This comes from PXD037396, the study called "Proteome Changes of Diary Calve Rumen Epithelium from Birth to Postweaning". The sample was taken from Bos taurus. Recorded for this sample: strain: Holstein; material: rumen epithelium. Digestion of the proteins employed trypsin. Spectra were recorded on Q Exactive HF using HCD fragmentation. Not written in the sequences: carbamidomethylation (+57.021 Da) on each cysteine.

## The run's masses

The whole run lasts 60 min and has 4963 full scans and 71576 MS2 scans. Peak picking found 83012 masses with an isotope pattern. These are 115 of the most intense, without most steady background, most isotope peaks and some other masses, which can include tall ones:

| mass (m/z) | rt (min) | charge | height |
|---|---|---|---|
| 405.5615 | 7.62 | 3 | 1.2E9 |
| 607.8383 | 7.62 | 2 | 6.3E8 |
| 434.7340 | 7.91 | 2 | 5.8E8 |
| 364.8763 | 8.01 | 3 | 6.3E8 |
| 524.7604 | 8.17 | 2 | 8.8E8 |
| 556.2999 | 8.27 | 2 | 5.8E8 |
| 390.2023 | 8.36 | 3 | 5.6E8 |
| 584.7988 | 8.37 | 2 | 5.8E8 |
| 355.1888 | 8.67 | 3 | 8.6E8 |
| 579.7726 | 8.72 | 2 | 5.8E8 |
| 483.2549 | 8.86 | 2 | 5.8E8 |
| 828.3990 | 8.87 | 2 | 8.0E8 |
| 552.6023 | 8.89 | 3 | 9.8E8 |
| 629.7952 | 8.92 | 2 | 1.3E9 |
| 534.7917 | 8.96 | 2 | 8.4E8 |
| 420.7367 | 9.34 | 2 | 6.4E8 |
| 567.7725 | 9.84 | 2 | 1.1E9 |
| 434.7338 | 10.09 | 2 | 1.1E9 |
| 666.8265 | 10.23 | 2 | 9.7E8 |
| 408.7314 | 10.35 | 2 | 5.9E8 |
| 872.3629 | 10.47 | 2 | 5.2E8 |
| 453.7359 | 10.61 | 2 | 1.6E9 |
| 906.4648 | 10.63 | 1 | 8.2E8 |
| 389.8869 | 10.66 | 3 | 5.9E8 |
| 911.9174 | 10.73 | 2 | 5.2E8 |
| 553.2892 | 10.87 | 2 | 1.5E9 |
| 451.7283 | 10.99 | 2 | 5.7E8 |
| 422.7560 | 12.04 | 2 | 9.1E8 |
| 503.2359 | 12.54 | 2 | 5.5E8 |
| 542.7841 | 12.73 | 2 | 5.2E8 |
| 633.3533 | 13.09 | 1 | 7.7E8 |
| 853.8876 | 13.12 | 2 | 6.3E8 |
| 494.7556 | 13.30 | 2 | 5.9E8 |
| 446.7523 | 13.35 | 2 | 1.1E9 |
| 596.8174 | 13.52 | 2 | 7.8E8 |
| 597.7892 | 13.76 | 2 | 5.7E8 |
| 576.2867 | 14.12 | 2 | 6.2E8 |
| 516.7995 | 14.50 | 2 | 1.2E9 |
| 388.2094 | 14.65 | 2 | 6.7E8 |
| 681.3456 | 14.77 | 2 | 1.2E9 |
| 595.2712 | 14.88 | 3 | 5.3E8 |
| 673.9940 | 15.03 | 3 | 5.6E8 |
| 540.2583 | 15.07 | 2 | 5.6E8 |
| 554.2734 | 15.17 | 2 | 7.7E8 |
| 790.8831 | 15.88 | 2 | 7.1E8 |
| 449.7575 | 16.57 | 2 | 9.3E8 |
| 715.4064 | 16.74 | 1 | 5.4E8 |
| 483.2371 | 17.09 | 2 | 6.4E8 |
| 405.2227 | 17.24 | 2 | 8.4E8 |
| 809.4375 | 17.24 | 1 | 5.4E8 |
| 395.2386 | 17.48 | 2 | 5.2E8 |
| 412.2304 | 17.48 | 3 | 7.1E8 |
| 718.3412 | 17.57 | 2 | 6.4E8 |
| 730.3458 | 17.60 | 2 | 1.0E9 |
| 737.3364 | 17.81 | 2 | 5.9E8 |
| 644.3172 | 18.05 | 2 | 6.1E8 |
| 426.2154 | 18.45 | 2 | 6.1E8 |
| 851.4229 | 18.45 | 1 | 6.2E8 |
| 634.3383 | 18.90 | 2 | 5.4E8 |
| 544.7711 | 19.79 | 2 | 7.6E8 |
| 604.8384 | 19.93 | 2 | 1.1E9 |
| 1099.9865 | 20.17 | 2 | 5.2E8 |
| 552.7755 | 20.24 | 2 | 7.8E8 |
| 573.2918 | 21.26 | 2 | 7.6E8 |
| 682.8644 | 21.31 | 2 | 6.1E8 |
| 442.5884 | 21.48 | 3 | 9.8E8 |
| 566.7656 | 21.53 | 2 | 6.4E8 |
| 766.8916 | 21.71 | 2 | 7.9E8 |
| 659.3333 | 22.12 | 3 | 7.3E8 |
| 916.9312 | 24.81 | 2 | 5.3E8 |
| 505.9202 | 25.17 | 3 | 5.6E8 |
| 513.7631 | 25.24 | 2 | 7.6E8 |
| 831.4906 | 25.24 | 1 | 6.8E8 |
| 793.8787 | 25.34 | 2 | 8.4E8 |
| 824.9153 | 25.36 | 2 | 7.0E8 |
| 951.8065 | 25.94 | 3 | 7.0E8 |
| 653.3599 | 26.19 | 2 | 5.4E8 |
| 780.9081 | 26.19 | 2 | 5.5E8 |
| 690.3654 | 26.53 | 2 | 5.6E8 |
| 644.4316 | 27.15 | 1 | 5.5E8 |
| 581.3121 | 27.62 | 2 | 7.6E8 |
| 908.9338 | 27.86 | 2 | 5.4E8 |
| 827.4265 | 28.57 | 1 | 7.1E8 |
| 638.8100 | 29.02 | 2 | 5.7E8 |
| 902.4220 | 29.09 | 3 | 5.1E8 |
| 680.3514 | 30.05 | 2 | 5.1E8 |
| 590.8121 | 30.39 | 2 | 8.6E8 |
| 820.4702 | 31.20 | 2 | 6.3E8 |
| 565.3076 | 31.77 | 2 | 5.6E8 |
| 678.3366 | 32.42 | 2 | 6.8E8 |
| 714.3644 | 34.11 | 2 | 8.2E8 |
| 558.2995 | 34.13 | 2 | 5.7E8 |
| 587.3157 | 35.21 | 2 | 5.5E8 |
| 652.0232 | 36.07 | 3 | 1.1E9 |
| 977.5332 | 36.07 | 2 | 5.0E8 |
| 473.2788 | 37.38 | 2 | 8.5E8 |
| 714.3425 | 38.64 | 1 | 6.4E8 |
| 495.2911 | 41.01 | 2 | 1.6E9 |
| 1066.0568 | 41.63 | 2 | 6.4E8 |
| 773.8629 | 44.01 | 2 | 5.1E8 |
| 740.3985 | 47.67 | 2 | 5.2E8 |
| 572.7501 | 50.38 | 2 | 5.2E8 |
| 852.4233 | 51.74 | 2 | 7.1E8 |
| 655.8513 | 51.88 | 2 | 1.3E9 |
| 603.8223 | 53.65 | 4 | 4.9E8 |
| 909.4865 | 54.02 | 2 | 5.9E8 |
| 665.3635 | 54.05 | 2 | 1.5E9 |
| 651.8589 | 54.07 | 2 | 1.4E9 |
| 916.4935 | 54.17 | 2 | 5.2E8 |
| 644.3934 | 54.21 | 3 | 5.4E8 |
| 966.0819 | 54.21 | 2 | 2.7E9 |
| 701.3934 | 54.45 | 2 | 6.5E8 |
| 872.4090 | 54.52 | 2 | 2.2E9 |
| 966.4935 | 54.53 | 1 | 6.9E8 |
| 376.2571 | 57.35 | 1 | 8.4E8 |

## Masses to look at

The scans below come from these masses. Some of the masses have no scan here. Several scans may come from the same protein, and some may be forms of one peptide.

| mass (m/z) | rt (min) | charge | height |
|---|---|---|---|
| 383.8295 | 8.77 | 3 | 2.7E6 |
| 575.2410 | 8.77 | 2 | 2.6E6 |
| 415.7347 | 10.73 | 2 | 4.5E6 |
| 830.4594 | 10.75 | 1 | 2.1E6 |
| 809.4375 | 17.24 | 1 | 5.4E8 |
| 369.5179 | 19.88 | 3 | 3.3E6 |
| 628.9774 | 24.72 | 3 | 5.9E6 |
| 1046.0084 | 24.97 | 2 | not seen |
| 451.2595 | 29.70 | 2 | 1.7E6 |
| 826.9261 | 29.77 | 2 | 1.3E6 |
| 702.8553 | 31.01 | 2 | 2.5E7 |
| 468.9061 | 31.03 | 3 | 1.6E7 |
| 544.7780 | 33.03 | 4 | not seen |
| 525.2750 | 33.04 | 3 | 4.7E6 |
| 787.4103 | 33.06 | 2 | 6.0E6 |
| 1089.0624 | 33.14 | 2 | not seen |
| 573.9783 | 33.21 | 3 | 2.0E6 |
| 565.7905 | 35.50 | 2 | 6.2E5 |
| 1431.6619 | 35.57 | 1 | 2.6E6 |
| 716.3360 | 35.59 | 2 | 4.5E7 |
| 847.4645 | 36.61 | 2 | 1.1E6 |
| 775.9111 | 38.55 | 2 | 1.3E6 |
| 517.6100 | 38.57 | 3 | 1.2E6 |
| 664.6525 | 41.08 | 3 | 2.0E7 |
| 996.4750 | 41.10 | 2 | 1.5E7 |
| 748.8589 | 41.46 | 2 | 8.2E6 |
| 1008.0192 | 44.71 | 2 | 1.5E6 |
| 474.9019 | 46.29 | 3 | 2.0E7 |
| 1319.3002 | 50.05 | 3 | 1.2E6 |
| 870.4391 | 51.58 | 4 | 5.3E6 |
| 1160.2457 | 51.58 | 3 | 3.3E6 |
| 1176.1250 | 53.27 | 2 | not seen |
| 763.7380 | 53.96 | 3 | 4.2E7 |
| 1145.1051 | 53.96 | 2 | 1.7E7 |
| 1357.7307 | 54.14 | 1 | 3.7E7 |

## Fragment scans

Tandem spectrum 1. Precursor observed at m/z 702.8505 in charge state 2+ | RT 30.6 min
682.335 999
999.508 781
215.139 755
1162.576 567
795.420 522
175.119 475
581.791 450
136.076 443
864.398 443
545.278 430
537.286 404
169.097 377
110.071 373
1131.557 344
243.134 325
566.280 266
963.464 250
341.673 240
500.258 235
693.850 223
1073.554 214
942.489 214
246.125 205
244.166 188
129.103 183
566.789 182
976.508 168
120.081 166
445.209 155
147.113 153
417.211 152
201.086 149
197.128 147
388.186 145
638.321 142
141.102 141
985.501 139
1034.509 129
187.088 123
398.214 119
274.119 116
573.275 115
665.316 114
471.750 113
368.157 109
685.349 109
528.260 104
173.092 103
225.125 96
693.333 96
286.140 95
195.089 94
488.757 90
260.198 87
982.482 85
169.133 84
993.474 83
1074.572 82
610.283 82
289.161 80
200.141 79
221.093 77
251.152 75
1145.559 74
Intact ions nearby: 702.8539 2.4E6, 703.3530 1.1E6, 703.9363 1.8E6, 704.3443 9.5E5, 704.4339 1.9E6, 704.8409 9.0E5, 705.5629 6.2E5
Interpretation: ELYGFLHQQNR
ID confidence: high
Explained peaks: y1 at 175.119, y2 at 289.161, y4 at 545.278, y5 at 682.335, y5++ at 341.673, y6 at 795.420, y6++ at 398.214, y7 at 942.489, y7++ at 471.750, y8 at 999.508, y8++ at 500.258, y9 at 1162.576, y9++ at 581.791, b2 at 243.134, b5 at 610.283, y4-NH3 at 528.260, y5-NH3 at 665.316, y8-NH3 at 982.482, y9-NH3 at 1145.559, y9-NH3++ at 573.275, b2-H2O at 225.125, b3-H2O at 388.186, b4-H2O at 445.209, a2 at 215.139, precursor-H2O++ at 693.850, int YG at 221.093, int LH at 251.152, int YGF at 368.157, H immonium at 110.071, F immonium at 120.081, Y immonium at 136.076

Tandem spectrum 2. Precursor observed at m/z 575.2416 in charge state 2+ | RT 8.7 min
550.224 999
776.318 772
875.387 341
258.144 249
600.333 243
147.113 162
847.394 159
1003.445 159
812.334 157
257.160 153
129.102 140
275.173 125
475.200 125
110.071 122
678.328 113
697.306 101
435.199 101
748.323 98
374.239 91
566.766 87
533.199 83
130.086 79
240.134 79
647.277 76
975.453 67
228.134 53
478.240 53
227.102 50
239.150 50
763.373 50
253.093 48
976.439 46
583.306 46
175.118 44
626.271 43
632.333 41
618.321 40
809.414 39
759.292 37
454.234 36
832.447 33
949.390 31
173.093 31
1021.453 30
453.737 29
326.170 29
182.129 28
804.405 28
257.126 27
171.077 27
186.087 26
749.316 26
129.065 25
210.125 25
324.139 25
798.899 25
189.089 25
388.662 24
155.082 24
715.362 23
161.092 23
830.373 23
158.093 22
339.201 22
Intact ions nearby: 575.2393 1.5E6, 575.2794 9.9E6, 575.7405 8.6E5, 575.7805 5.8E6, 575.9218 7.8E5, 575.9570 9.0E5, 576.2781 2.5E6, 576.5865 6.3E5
Interpretation: AEHDAFCSGR
ID confidence: fairly high
Explained peaks: y1 at 175.118, y5 at 626.271, y6 at 697.306, y7 at 812.334, y8 at 949.390, y8++ at 475.200, y1-NH3 at 158.093, a2 at 173.093, H immonium at 110.071

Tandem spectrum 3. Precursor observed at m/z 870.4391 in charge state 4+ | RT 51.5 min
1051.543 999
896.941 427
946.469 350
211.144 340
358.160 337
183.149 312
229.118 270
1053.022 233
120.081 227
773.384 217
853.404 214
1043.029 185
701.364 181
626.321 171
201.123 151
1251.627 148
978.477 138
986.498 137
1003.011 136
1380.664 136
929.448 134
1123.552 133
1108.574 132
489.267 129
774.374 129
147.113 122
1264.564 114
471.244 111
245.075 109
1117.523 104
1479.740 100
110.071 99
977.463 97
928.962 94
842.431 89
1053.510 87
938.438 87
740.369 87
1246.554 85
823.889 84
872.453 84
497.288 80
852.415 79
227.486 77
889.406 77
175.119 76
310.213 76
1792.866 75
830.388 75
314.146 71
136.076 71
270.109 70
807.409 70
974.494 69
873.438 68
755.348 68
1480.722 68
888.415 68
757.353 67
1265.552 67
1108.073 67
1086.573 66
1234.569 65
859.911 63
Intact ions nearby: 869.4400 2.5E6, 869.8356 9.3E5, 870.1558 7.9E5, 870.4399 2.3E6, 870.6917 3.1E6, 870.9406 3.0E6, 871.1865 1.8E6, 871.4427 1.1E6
Interpretation: LDELSSQGFGTELPLVGQQVEQHNVFHNEVK
ID confidence: high
Explained peaks: y1 at 147.113, y4 at 489.267, y5 at 626.321, y6 at 773.384, y7 at 872.453, y8 at 986.498, y9 at 1123.552, y10 at 1251.627, y11 at 1380.664, y12 at 1479.740, y12++ at 740.369, y15 at 1792.866, y15++ at 896.941, y16++ at 946.469, y17++ at 1003.011, y18++ at 1051.543, y18+++ at 701.364, y19++ at 1108.073, y26+++ at 974.494, b2 at 229.118, b3 at 358.160, b4 at 471.244, b8 at 830.388, b9 at 977.463, b12 at 1264.564, y14-NH3++ at 859.911, y15-NH3++ at 888.415, y18-NH3++ at 1043.029, b7-H2O at 755.348, b11-H2O at 1117.523, b12-H2O at 1246.554, a2 at 201.123, int LP-CO at 183.149, int LP at 211.144, int DE at 245.075, int PLV at 310.213, int GQQ at 314.146, H immonium at 110.071, F immonium at 120.081, y19++ M+1 at 1108.574

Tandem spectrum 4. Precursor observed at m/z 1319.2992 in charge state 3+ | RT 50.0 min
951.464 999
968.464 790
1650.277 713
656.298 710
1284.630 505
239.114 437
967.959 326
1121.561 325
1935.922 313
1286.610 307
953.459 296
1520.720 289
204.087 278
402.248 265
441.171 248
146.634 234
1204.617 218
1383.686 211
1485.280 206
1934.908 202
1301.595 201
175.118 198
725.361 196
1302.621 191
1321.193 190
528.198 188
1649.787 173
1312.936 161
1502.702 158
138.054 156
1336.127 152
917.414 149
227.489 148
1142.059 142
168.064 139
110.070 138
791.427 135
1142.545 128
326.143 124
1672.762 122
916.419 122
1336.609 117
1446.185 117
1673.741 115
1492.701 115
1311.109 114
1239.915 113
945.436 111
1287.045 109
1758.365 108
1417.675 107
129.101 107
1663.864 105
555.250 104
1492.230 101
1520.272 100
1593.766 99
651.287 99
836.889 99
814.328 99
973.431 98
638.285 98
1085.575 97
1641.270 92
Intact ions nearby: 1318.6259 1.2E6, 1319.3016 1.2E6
Interpretation: THSDSKPYGPTSVSLDFSLPGMEHVYGIPEHADNLR selected as M+2
ID confidence: fairly high
Explained peaks: y1 at 175.118, y3 at 402.248, y6 at 725.361, y8 at 951.464, y10 at 1121.561, y11 at 1284.630, y12 at 1383.686, y14 at 1649.787, y17 at 1934.908, y17++ at 967.959, b2 at 239.114, b3 at 326.143, b4 at 441.171, b5 at 528.198, b6 at 656.298, b8 at 916.419, b9 at 973.431, b16 at 1672.762, b16++ at 836.889, y30-NH3++ at 1641.270, b6-H2O at 638.285, b18-NH3++ at 945.436, precursor-NH3+++ at 1312.936, int PGMEHV at 651.287, H immonium at 110.070, y17++ M+1 at 968.464, y17 M+1 at 1935.922

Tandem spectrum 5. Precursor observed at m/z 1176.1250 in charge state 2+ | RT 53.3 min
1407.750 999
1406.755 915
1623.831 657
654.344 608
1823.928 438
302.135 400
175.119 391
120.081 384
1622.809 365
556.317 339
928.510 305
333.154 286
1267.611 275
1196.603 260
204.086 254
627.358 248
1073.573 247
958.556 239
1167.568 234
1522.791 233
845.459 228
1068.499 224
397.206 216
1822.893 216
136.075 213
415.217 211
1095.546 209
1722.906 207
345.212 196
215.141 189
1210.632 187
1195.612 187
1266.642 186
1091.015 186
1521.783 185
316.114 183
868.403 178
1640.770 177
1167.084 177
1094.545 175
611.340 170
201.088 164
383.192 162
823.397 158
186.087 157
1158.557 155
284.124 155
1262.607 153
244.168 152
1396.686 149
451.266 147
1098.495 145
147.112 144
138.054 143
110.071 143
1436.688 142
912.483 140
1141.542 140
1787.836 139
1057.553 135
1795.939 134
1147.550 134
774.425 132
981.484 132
Interpretation: AETLLTVTDPVHDIAFAPNLGR selected as M+1
ID confidence: high
Explained peaks: y1 at 175.119, y5 at 556.317, y6 at 627.358, y7 at 774.425, y8 at 845.459, y9 at 958.556, y10 at 1073.573, y11 at 1210.632, y13 at 1406.755, y14 at 1521.783, y15 at 1622.809, b2 at 201.088, b3 at 302.135, b4 at 415.217, b3-H2O at 284.124, b4-H2O at 397.206, b6-H2O at 611.340, H immonium at 110.071, F immonium at 120.081, y13 M+1 at 1407.750, y14 M+1 at 1522.791

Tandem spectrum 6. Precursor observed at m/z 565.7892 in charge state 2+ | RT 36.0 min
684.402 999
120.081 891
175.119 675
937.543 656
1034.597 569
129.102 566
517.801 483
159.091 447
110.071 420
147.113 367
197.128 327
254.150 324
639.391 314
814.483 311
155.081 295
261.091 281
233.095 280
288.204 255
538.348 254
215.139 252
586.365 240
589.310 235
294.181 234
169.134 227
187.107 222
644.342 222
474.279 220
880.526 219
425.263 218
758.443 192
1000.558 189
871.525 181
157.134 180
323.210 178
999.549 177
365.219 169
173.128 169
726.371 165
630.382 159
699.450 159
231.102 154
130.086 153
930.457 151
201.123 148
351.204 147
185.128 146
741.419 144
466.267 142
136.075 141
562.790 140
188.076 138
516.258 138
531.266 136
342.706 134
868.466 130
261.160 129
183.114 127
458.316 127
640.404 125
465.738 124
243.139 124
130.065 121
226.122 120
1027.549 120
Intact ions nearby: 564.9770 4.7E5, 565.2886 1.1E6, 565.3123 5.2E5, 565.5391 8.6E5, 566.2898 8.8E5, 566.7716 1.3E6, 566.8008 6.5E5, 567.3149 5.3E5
Interpretation: VTGFHN[+0.9840]WIR
ID confidence: high
Explained peaks: y1 at 175.119, y2 at 288.204, y3 at 474.279, y4 at 589.310, y5 at 726.371, y7 at 930.457, y7++ at 465.738, y8++ at 516.258, b2 at 201.123, b2-H2O at 183.114, a2 at 173.128, H immonium at 110.071, F immonium at 120.081, W immonium at 159.091

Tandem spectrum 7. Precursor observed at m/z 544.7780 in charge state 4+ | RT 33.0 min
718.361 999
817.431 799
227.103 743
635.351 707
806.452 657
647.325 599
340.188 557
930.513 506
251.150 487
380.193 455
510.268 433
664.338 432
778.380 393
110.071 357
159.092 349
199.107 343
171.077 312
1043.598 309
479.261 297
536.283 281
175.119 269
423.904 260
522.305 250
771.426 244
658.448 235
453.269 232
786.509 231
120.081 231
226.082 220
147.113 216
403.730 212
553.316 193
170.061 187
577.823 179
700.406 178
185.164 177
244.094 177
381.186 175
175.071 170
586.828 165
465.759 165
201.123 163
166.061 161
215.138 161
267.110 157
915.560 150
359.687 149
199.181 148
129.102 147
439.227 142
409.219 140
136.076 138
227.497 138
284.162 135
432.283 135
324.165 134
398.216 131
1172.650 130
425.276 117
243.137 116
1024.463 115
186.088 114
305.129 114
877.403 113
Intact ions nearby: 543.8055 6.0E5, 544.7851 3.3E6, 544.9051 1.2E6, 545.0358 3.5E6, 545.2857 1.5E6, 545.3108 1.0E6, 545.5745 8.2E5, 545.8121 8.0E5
Interpretation: IHEVGQNEPELLVAHAYTR
ID confidence: fairly high
Explained peaks: y1 at 175.119, y3 at 439.227, y4 at 510.268, y5 at 647.325, y5++ at 324.165, y6 at 718.361, y6++ at 359.687, y7 at 817.431, y7++ at 409.219, y8 at 930.513, y8++ at 465.759, y9 at 1043.598, y9++ at 522.305, y10 at 1172.650, y10++ at 586.828, y11++ at 635.351, y11+++ at 423.904, b2 at 251.150, b3 at 380.193, b4 at 479.261, b5 at 536.283, b6 at 664.338, b7 at 778.380, y10-H2O++ at 577.823, b7-NH3++ at 381.186, int GQ at 186.088, int EP-CO at 199.107, int NE-H2O at 226.082, int EP at 227.103, int NE at 244.094, int HE at 267.110, int PEL at 340.188, int PELL at 453.269, H immonium at 110.071, Y immonium at 136.076

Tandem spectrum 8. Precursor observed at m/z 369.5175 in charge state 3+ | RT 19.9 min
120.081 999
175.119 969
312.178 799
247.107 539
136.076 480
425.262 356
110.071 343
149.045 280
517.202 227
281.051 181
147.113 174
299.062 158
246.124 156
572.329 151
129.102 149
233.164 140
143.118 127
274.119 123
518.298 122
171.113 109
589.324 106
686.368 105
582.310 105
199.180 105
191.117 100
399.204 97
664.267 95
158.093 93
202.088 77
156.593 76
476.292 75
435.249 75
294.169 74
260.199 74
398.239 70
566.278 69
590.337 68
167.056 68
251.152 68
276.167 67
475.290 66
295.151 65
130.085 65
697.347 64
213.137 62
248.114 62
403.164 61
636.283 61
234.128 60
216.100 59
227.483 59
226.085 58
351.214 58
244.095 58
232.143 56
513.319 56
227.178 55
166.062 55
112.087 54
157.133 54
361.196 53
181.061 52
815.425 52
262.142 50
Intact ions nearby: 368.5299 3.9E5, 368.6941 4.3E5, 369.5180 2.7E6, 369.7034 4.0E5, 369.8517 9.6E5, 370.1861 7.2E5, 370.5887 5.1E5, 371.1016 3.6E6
Interpretation: QYENFIHR
ID confidence: high
Explained peaks: y1 at 175.119, y2 at 312.178, y2++ at 156.593, y3 at 425.262, y3++ at 213.137, y4 at 572.329, y5 at 686.368, y6 at 815.425, y1-NH3 at 158.093, y2-H2O at 294.169, y2-NH3 at 295.151, y6-H2O++ at 399.204, b2-H2O at 274.119, b3-H2O at 403.164, b4-H2O at 517.202, b5-H2O at 664.267, int EN at 244.095, int IH at 251.152, H immonium at 110.071, R-NH3 immonium at 112.087, F immonium at 120.081, Y immonium at 136.076

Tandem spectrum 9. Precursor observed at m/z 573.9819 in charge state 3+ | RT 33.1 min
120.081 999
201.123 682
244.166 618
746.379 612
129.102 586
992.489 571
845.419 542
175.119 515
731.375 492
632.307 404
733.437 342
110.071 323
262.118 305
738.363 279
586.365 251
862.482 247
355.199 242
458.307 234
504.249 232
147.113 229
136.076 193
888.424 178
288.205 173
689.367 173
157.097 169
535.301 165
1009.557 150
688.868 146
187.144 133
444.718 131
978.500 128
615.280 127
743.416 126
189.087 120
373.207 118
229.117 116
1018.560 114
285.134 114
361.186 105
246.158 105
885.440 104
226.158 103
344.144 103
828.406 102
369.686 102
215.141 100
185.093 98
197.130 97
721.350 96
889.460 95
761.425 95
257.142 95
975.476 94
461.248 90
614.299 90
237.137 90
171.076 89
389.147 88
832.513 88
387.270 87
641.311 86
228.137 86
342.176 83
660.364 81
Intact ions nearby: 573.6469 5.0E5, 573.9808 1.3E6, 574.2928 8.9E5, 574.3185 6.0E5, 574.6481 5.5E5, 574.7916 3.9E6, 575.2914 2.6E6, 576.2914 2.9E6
Interpretation: VHSHLQGEVFQAVLR
ID confidence: high
Explained peaks: y1 at 175.119, y2 at 288.205, y3 at 387.270, y4 at 458.307, y5 at 586.365, y6 at 733.437, y7 at 832.513, y9 at 1018.560, b2 at 237.137, b8 at 888.424, b8++ at 444.718, H immonium at 110.071, F immonium at 120.081

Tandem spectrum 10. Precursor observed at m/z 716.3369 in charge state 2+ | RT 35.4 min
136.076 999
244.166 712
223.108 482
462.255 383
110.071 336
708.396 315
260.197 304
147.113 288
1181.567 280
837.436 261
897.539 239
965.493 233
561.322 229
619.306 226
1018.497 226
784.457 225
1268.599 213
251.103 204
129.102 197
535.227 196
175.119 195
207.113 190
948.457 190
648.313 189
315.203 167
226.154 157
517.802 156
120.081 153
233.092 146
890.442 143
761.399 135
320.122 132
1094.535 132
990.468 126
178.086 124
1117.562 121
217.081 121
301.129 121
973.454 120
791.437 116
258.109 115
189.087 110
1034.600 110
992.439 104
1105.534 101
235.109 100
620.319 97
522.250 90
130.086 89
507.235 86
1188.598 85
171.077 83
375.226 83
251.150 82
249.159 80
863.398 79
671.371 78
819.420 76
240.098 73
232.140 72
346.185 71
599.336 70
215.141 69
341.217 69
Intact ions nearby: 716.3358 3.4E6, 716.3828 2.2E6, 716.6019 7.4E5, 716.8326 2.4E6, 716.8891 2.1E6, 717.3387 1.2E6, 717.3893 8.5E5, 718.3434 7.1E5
Interpretation: YSSEQEFVSDLK
ID confidence: high
Explained peaks: y1 at 147.113, y2 at 260.197, y3 at 375.226, y4 at 462.255, y5 at 561.322, y6 at 708.396, y7 at 837.436, y8 at 965.493, y9 at 1094.535, y10 at 1181.567, y11 at 1268.599, b2 at 251.103, y1-H2O at 129.102, y1-NH3 at 130.086, y6-NH3++ at 346.185, y7-H2O at 819.420, y8-NH3 at 948.457, b2-H2O at 233.092, b3-H2O at 320.122, a2 at 223.108, int SE-CO at 189.087, int SE at 217.081, int EQ-H2O at 240.098, int EQ at 258.109, F immonium at 120.081, Y immonium at 136.076
Likely interfering peptide: AYYHLLEQVAPK (2+, m/z 716.39): b2 at 235.109, y2 at 244.166, y3 at 315.203, b4 at 535.227, b5 at 648.313, y6 at 671.371, b6 at 761.399, y7 at 784.457, b7 at 890.442, y8 at 897.539, b8 at 1018.497, y9 at 1034.600, b9 at 1117.562, b10 at 1188.598

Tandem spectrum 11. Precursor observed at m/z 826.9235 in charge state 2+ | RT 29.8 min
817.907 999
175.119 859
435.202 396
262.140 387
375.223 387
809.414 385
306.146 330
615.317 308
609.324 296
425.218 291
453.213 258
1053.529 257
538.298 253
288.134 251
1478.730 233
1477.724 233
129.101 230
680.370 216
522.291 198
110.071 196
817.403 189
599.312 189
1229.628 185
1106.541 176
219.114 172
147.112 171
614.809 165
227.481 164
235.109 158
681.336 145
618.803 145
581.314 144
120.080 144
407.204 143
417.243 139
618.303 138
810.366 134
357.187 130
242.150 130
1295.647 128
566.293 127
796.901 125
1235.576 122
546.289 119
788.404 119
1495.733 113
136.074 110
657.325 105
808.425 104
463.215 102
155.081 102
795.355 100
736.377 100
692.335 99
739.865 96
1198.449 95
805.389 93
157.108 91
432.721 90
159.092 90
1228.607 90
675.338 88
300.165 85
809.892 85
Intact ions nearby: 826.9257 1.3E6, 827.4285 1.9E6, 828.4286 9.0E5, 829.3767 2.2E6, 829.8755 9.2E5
Interpretation: RAELEHQLEELER selected as M+1
ID confidence: high
Explained peaks: y1 at 175.119, y3 at 417.243, y4 at 546.289, y5 at 675.338, y6 at 788.404, y8 at 1053.529, y10 at 1295.647, y12 at 1495.733, b3 at 357.187, b5 at 599.312, b6 at 736.377, b7++ at 432.721, b9 at 1106.541, b10++ at 618.303, b12 at 1477.724, y1-H2O at 157.108, y5-H2O at 657.325, y12-NH3 at 1478.730, y12-NH3++ at 739.865, precursor-H2O++ at 817.403, precursor-NH3++ at 817.907, H immonium at 110.071, b10++ M+1 at 618.803

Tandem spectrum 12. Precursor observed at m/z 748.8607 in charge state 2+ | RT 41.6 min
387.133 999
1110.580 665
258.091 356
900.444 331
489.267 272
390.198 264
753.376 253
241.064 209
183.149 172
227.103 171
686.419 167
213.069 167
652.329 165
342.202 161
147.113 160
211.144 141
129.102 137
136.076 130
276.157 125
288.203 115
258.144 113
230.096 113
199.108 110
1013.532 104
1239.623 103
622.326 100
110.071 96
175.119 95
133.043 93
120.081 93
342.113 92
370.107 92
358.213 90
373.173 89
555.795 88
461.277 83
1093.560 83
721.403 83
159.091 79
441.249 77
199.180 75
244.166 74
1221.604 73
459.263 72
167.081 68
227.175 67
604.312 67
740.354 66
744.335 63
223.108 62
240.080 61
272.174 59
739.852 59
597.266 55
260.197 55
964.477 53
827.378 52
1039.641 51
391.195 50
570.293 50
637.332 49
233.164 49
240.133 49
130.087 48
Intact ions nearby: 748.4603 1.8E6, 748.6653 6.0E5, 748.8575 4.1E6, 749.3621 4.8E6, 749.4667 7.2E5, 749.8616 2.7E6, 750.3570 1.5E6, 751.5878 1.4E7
Interpretation: CPEPLFTYVNEK
ID confidence: high
Explained peaks: y1 at 147.113, y2 at 276.157, y3 at 390.198, y4 at 489.267, y5 at 652.329, y6 at 753.376, y7 at 900.444, y8 at 1013.532, y9 at 1110.580, y9++ at 555.795, y10 at 1239.623, b2 at 258.091, b3 at 387.133, b5 at 597.266, b6 at 744.335, y1-H2O at 129.102, y1-NH3 at 130.087, y2-H2O at 258.144, y3-NH3 at 373.173, y9-NH3 at 1093.560, y10-H2O at 1221.604, b2-H2O at 240.080, b7-H2O at 827.378, a1 at 133.043, a2 at 230.096, precursor-H2O++ at 739.852, int PL-CO at 183.149, int PE-CO at 199.108, int PL at 211.144, int PE at 227.103, int PLF at 358.213, int PLFT at 459.263, int PLFTY at 622.326, F immonium at 120.081, Y immonium at 136.076, precursor-H2O++ M+1 at 740.354

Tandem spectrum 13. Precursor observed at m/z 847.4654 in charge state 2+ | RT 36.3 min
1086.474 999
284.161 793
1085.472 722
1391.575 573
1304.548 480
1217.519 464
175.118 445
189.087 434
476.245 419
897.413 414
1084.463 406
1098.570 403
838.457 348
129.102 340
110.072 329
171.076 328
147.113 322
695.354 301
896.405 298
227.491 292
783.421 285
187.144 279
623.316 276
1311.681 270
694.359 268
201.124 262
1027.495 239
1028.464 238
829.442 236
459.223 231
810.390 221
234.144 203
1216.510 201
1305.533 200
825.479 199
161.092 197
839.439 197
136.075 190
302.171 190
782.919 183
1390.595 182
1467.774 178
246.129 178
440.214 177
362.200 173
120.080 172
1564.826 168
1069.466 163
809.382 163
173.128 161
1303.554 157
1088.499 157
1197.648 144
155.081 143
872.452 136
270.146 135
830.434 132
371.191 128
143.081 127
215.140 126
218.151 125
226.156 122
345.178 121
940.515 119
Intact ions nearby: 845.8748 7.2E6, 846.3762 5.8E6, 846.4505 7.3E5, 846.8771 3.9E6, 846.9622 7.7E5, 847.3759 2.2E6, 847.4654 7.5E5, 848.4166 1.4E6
Interpretation: KPGVNVASDWTIHLR selected as M+1
ID confidence: high
Explained peaks: y1 at 175.118, y6 at 825.479, y7 at 940.515, y9 at 1098.570, y10 at 1197.648, y11 at 1311.681, y13 at 1467.774, y14 at 1564.826, y14++ at 782.919, b2 at 226.156, b13-H2O++ at 694.359, precursor-NH3++ at 838.457, H immonium at 110.072, y14++ M+1 at 783.421

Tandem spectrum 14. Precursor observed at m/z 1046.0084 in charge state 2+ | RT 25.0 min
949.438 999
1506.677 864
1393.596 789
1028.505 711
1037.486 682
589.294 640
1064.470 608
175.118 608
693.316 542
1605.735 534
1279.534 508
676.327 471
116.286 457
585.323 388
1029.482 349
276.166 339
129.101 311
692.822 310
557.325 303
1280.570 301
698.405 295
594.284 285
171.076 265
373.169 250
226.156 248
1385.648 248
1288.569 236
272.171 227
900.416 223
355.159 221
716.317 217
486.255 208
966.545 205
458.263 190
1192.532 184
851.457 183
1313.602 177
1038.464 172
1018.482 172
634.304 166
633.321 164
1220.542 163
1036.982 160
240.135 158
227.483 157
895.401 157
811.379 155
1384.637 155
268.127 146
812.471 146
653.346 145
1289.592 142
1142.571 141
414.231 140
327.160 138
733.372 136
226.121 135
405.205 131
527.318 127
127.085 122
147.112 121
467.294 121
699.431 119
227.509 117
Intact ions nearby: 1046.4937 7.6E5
Interpretation: KEDIVLNSQN[+0.9840]CISPSETR
ID confidence: high
Explained peaks: y1 at 175.118, y2 at 276.166, y3 at 405.205, y5 at 589.294, y6 at 676.327, y8 at 949.438, y9 at 1064.470, y10 at 1192.532, y11 at 1279.534, y12 at 1393.596, y13 at 1506.677, y14 at 1605.735, b3 at 373.169, b4 at 486.255, b5 at 585.323, b6 at 698.405, b10 at 1142.571, b2-H2O at 240.135, b3-H2O at 355.159, a4 at 458.263, a5 at 557.325, precursor-H2O++ at 1036.982, precursor-NH3++ at 1037.486, int VLNS at 414.231

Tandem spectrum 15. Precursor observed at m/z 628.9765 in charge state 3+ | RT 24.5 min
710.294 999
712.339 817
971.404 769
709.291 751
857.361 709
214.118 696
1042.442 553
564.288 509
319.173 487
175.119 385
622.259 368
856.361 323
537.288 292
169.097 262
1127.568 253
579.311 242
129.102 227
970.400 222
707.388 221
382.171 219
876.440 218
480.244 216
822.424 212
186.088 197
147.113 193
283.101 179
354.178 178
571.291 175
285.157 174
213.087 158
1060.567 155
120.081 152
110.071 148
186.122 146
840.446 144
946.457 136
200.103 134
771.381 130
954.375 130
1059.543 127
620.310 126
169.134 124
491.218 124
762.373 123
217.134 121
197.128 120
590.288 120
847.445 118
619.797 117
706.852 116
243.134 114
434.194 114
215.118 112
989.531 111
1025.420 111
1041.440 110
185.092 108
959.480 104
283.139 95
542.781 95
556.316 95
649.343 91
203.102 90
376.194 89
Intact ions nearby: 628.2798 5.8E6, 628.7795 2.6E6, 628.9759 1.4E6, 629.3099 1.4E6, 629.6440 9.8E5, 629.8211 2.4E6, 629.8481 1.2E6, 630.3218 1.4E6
Interpretation: ETLEDGLPAHDGLPAHGR
ID confidence: high
Explained peaks: y1 at 175.119, y5 at 537.288, y7 at 707.388, y8 at 822.424, y9 at 959.480, y9++ at 480.244, y11 at 1127.568, y11++ at 564.288, y13++ at 649.343, y14++ at 706.852, y15++ at 771.381, y15-H2O++ at 762.373, b2-H2O at 213.087, a2 at 203.102, H immonium at 110.071

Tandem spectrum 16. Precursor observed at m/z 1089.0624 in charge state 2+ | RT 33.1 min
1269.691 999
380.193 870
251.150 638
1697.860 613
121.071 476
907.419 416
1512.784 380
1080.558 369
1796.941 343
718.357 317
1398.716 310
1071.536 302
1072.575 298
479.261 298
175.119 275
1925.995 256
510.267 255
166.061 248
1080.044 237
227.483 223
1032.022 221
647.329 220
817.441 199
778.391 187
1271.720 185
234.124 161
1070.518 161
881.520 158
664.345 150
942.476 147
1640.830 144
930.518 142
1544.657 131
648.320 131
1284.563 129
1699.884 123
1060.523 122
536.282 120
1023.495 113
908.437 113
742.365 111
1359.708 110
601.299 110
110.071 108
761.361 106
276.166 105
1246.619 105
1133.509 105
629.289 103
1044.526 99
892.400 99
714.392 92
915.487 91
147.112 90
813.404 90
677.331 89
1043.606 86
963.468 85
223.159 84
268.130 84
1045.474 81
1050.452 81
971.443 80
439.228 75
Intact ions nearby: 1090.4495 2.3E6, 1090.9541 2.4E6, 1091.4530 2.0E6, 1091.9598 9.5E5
Interpretation: IHEVGQNEPELLVAHAYTR selected as M+1
ID confidence: high
Explained peaks: y1 at 175.119, y2 at 276.166, y3 at 439.228, y4 at 510.267, y5 at 647.329, y6 at 718.357, y7 at 817.441, y8 at 930.518, y9 at 1043.606, y11 at 1269.691, y12 at 1398.716, y13 at 1512.784, y14 at 1640.830, y15 at 1697.860, y16 at 1796.941, y17 at 1925.995, y18++ at 1032.022, b2 at 251.150, b3 at 380.193, b4 at 479.261, b5 at 536.282, b6 at 664.345, b7 at 778.391, b8 at 907.419, b10 at 1133.509, b11 at 1246.619, b12 at 1359.708, y18-NH3++ at 1023.495, b7-NH3 at 761.361, b17-NH3++ at 942.476, a2 at 223.159, precursor-NH3++ at 1080.044, H immonium at 110.071

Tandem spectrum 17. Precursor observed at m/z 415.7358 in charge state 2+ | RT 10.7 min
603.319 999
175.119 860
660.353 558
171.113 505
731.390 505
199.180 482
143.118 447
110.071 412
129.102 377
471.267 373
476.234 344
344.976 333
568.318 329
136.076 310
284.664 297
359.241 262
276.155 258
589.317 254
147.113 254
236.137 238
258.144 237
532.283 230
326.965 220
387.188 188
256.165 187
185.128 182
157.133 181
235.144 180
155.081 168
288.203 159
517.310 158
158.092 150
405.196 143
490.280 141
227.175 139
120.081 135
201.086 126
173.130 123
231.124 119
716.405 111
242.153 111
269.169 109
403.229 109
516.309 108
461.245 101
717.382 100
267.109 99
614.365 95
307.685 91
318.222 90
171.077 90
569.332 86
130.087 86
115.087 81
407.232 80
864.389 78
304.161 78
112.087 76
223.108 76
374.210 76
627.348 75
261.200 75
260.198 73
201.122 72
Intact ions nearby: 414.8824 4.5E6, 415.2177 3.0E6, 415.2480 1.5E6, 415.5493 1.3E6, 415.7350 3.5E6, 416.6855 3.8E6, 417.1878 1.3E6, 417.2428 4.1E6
Interpretation: VAALAEEK
ID confidence: high
Explained peaks: y1 at 147.113, y2 at 276.155, y3 at 405.196, y4 at 476.234, y5 at 589.317, y6 at 660.353, y7 at 731.390, b2 at 171.113, b3 at 242.153, y1-H2O at 129.102, y1-NH3 at 130.087, y2-H2O at 258.144, y3-H2O at 387.188, a2 at 143.118, int AAL at 256.165

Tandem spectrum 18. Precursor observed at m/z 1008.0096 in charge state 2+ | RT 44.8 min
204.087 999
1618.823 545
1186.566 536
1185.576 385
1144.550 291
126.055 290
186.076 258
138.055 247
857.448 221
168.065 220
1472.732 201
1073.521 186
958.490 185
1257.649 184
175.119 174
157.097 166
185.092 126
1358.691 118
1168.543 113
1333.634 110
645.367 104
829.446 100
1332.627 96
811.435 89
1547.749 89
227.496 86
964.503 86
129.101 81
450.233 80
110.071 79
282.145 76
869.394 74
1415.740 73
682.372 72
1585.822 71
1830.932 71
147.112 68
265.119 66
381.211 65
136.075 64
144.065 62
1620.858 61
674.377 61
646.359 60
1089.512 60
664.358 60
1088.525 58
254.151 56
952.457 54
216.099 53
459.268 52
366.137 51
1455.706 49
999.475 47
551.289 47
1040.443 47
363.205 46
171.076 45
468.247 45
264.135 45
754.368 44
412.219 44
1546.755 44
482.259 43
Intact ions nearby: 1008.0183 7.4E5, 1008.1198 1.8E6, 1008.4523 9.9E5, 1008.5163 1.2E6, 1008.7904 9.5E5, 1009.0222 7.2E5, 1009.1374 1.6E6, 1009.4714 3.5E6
Interpretation: ASLGTLNTLADTPDSVVQGR
ID confidence: fairly high
Explained peaks: y1 at 175.119, y4 at 459.268, y6 at 645.367, y8 at 857.448, y9 at 958.490, y10 at 1073.521, y11 at 1144.550, y12 at 1257.649, y13 at 1358.691, y14 at 1472.732, y15 at 1585.822, y14-NH3 at 1455.706, b3-H2O at 254.151, b5-H2O at 412.219

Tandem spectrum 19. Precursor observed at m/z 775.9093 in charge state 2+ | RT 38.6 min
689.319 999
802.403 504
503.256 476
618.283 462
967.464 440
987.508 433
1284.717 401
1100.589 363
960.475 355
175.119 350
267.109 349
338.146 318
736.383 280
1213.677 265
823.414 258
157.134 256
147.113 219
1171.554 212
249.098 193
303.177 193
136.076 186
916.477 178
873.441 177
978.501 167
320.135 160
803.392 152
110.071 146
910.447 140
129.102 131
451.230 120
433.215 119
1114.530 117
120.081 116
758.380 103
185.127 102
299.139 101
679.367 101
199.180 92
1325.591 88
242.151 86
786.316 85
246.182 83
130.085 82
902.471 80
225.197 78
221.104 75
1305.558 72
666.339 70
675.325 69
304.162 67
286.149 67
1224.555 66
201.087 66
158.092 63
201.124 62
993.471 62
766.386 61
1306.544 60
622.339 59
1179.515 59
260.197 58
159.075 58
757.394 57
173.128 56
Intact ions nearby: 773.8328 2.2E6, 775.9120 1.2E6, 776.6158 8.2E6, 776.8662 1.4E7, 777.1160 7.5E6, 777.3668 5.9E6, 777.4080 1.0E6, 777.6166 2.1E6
Interpretation: EHALLALQLEEER
ID confidence: high
Explained peaks: y1 at 175.119, y2 at 304.162, y5 at 675.325, y6 at 803.392, y7 at 916.477, y8 at 987.508, y9 at 1100.589, y10 at 1213.677, y11 at 1284.717, b2 at 267.109, b3 at 338.146, b4 at 451.230, y1-NH3 at 158.092, y2-H2O at 286.149, b2-H2O at 249.098, b3-H2O at 320.135, b4-H2O at 433.215, H immonium at 110.071

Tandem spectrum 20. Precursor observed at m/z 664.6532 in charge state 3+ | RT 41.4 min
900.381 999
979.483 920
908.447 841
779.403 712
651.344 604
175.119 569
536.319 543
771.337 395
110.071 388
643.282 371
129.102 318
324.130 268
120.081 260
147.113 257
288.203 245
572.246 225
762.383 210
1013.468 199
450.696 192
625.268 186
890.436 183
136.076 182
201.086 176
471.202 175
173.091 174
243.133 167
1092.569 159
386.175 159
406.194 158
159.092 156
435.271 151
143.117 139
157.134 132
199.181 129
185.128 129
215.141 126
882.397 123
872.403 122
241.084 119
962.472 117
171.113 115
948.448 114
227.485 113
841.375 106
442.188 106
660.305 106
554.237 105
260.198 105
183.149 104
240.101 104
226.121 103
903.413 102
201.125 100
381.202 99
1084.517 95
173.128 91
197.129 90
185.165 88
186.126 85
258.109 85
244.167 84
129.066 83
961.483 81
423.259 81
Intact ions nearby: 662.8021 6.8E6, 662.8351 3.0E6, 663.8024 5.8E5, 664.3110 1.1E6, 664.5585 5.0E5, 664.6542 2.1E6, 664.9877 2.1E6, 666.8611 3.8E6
Interpretation: GEHFTAQELAEQDTFLR
ID confidence: high
Explained peaks: y1 at 175.119, y2 at 288.203, y3 at 435.271, y4 at 536.319, y5 at 651.344, y6 at 779.403, y7 at 908.447, y8 at 979.483, y9 at 1092.569, b3 at 324.130, b4 at 471.202, b5 at 572.246, b6 at 643.282, b7 at 771.337, b7++ at 386.175, b8 at 900.381, b8++ at 450.696, b9 at 1013.468, y6-NH3 at 762.383, y6-H2O++ at 381.202, y7-H2O at 890.436, b5-H2O at 554.237, b6-H2O at 625.268, int LA-CO at 157.134, int TA at 173.091, int LA at 185.128, int AE at 201.086, int EL-CO at 215.141, int EL at 243.133, int QE at 258.109, H immonium at 110.071, F immonium at 120.081

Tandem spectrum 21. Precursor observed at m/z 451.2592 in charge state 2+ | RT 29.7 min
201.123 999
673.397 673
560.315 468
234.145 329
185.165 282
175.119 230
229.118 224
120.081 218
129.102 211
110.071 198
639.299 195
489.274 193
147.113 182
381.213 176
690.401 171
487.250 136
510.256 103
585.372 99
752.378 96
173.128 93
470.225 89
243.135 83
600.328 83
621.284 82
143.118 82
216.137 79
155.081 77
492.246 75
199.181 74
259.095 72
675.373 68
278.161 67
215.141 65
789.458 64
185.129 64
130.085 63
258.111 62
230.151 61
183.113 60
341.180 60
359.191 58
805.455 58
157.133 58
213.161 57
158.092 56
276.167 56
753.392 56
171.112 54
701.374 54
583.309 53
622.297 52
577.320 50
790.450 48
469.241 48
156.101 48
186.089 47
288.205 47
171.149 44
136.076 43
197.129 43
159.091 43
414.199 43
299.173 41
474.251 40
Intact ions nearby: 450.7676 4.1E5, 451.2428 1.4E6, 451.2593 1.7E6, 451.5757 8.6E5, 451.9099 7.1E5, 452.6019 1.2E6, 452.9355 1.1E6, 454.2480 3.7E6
Interpretation: DILANVTR
ID confidence: high
Explained peaks: y1 at 175.119, y2 at 276.167, y4 at 489.274, y5 at 560.315, y6 at 673.397, b2 at 229.118, y1-NH3 at 158.092, b5-NH3 at 510.256, a2 at 201.123, int LAN at 299.173

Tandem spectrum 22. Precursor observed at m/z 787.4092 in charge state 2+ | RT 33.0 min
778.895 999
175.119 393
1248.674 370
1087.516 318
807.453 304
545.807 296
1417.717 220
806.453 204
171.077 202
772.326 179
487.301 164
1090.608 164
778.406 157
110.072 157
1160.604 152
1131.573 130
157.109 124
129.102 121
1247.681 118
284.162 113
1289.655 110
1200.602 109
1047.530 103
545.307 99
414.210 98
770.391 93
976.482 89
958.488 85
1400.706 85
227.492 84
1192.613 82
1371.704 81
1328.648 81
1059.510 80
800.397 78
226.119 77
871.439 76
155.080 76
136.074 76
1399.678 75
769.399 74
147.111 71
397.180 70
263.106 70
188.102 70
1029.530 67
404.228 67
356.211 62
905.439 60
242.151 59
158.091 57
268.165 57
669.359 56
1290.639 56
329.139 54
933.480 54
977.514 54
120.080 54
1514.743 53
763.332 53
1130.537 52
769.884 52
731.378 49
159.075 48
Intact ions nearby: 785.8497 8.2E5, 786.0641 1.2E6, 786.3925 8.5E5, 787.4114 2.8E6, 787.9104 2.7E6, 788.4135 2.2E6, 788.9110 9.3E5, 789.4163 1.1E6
Interpretation: RQELAAMASELQAR
ID confidence: high
Explained peaks: y1 at 175.119, y4 at 487.301, y8 at 905.439, y9 at 976.482, y10 at 1047.530, y11 at 1160.604, y12 at 1289.655, y13 at 1417.717, b3 at 414.210, b6 at 669.359, b7 at 800.397, b8 at 871.439, b9 at 958.488, b10 at 1087.516, b11 at 1200.602, b12 at 1328.648, b13 at 1399.678, y1-H2O at 157.109, y1-NH3 at 158.091, y10-H2O at 1029.530, y13-NH3 at 1400.706, b3-NH3 at 397.180, a13 at 1371.704, precursor-H2O++ at 778.406, precursor-NH3++ at 778.895, int AS at 159.075, int LQ at 242.151

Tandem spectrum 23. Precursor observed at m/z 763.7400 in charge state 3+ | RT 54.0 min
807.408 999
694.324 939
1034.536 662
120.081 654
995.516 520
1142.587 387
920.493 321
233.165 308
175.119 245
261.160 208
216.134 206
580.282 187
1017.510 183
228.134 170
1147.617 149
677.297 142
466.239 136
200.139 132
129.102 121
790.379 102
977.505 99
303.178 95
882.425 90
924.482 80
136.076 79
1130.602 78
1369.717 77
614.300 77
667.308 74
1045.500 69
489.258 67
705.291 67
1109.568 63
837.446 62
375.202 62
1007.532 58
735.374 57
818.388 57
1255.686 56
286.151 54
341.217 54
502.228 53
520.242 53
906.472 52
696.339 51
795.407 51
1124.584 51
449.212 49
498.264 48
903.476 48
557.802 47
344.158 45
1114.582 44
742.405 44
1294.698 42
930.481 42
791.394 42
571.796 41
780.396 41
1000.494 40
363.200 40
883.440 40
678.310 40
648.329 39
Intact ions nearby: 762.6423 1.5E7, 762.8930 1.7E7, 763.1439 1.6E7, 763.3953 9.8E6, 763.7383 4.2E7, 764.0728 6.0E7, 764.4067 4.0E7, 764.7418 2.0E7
Interpretation: LFSKPTYSAFLNLLNNYQR
ID confidence: high
Explained peaks: y1 at 175.119, y2 at 303.178, y3 at 466.239, y4 at 580.282, y5 at 694.324, y6 at 807.408, y7 at 920.493, y8 at 1034.536, y9 at 1147.617, y10 at 1294.698, b2 at 261.160, b7 at 837.446, b8 at 924.482, b9 at 995.516, b9++ at 498.264, b10 at 1142.587, b10++ at 571.796, b11 at 1255.686, b12 at 1369.717, y2-NH3 at 286.151, y3-NH3 at 449.212, y5-NH3 at 677.297, y6-NH3 at 790.379, y7-NH3 at 903.476, y8-NH3 at 1017.510, y9-NH3 at 1130.602, b8-H2O at 906.472, b9-H2O at 977.505, b9-H2O++ at 489.258, b10-H2O at 1124.584, a2 at 233.165, int LN-CO at 200.139, int SK at 216.134, int LN at 228.134, int LNL at 341.217, int FSK at 363.200, int FLN at 375.202, int PTYSA at 520.242, int PTYSAF at 667.308, F immonium at 120.081, Y immonium at 136.076

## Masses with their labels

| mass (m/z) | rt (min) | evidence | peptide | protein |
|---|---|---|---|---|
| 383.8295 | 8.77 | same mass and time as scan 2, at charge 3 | AEHDAFCSGR | PPL |
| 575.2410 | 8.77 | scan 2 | AEHDAFCSGR | PPL |
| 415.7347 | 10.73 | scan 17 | VAALAEEK | PPL |
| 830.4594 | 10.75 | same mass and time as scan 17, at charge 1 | VAALAEEK | PPL |
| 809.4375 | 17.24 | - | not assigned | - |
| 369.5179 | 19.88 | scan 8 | QYENFIHR | PPL |
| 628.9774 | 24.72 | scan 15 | ETLEDGLPAHDGLPAHGR | HMOX2 |
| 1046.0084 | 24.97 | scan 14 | KEDIVLNSQN[+0.9840]CISPSETR | ENDOU |
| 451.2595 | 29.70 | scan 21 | DILANVTR | AOX1 |
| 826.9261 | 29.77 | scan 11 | RAELEHQLEELER selected as M+1 | PPL |
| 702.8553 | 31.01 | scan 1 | ELYGFLHQQNR | ENDOU |
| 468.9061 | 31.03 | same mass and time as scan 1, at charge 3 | ELYGFLHQQNR | ENDOU |
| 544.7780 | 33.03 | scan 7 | IHEVGQNEPELLVAHAYTR | HMOX2 |
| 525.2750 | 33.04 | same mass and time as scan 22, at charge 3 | RQELAAMASELQAR | PPL |
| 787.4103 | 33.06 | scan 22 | RQELAAMASELQAR | PPL |
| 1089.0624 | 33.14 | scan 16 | IHEVGQNEPELLVAHAYTR selected as M+1 | HMOX2 |
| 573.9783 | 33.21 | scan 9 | VHSHLQGEVFQAVLR | TAP1 |
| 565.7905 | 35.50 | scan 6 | VTGFHN[+0.9840]WIR | ENDOU |
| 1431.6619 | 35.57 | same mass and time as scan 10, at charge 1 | YSSEQEFVSDLK | ENDOU |
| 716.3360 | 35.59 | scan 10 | YSSEQEFVSDLK | ENDOU |
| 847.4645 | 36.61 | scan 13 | KPGVNVASDWTIHLR selected as M+1 | GANAB |
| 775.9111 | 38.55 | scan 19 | EHALLALQLEEER | PPL |
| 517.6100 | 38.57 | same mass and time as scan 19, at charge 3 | EHALLALQLEEER | PPL |
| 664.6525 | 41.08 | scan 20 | GEHFTAQELAEQDTFLR | ENDOU |
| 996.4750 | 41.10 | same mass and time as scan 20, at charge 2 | GEHFTAQELAEQDTFLR | ENDOU |
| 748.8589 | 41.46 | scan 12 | CPEPLFTYVNEK | ENDOU |
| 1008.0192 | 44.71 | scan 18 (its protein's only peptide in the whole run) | ASLGTLNTLADTPDSVVQGR | B4GALNT2 (rests on one peptide) |
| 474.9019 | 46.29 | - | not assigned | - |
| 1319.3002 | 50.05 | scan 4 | THSDSKPYGPTSVSLDFSLPGMEHVYGIPEHADNLR selected as M+2 | GANAB |
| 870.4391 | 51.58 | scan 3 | LDELSSQGFGTELPLVGQQVEQHNVFHNEVK | PPL |
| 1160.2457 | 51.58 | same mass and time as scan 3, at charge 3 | LDELSSQGFGTELPLVGQQVEQHNVFHNEVK | PPL |
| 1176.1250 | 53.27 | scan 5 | AETLLTVTDPVHDIAFAPNLGR selected as M+1 | SEH1L |
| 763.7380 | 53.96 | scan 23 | LFSKPTYSAFLNLLNNYQR | ENDOU |
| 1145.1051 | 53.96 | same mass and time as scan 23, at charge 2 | LFSKPTYSAFLNLLNNYQR | ENDOU |
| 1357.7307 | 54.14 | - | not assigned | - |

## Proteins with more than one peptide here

- Scans 1, 6, 10, 12, 14, 20 and 23: 7 peptides of Uridylate-specific endoribonuclease (ENDOU, A6QLQ8). These scans cover residues 160-177, 183-213, 218-234, 244-266 and 298-306 of its 413 residues.
- Scans 2, 3, 8, 11, 17, 19 and 22: 7 peptides of Periplakin (PPL, F1N2K8). These scans cover residues 261-291, 365-372, 764-777, 842-851, 1150-1157, 1508-1520 and 1570-1582 of its 1871 residues.
- Scans 4 and 13: 2 peptides of Neutral alpha-glucosidase AB (GANAB, F1N6Y1). These scans cover residues 254-289 and 952-966 of its 966 residues.
- Scans 7, 15 and 16: 2 peptides of heme oxygenase (biliverdin-producing) (HMOX2, F1MTY9). These scans cover residues 158-176 and 267-284 of its 354 residues.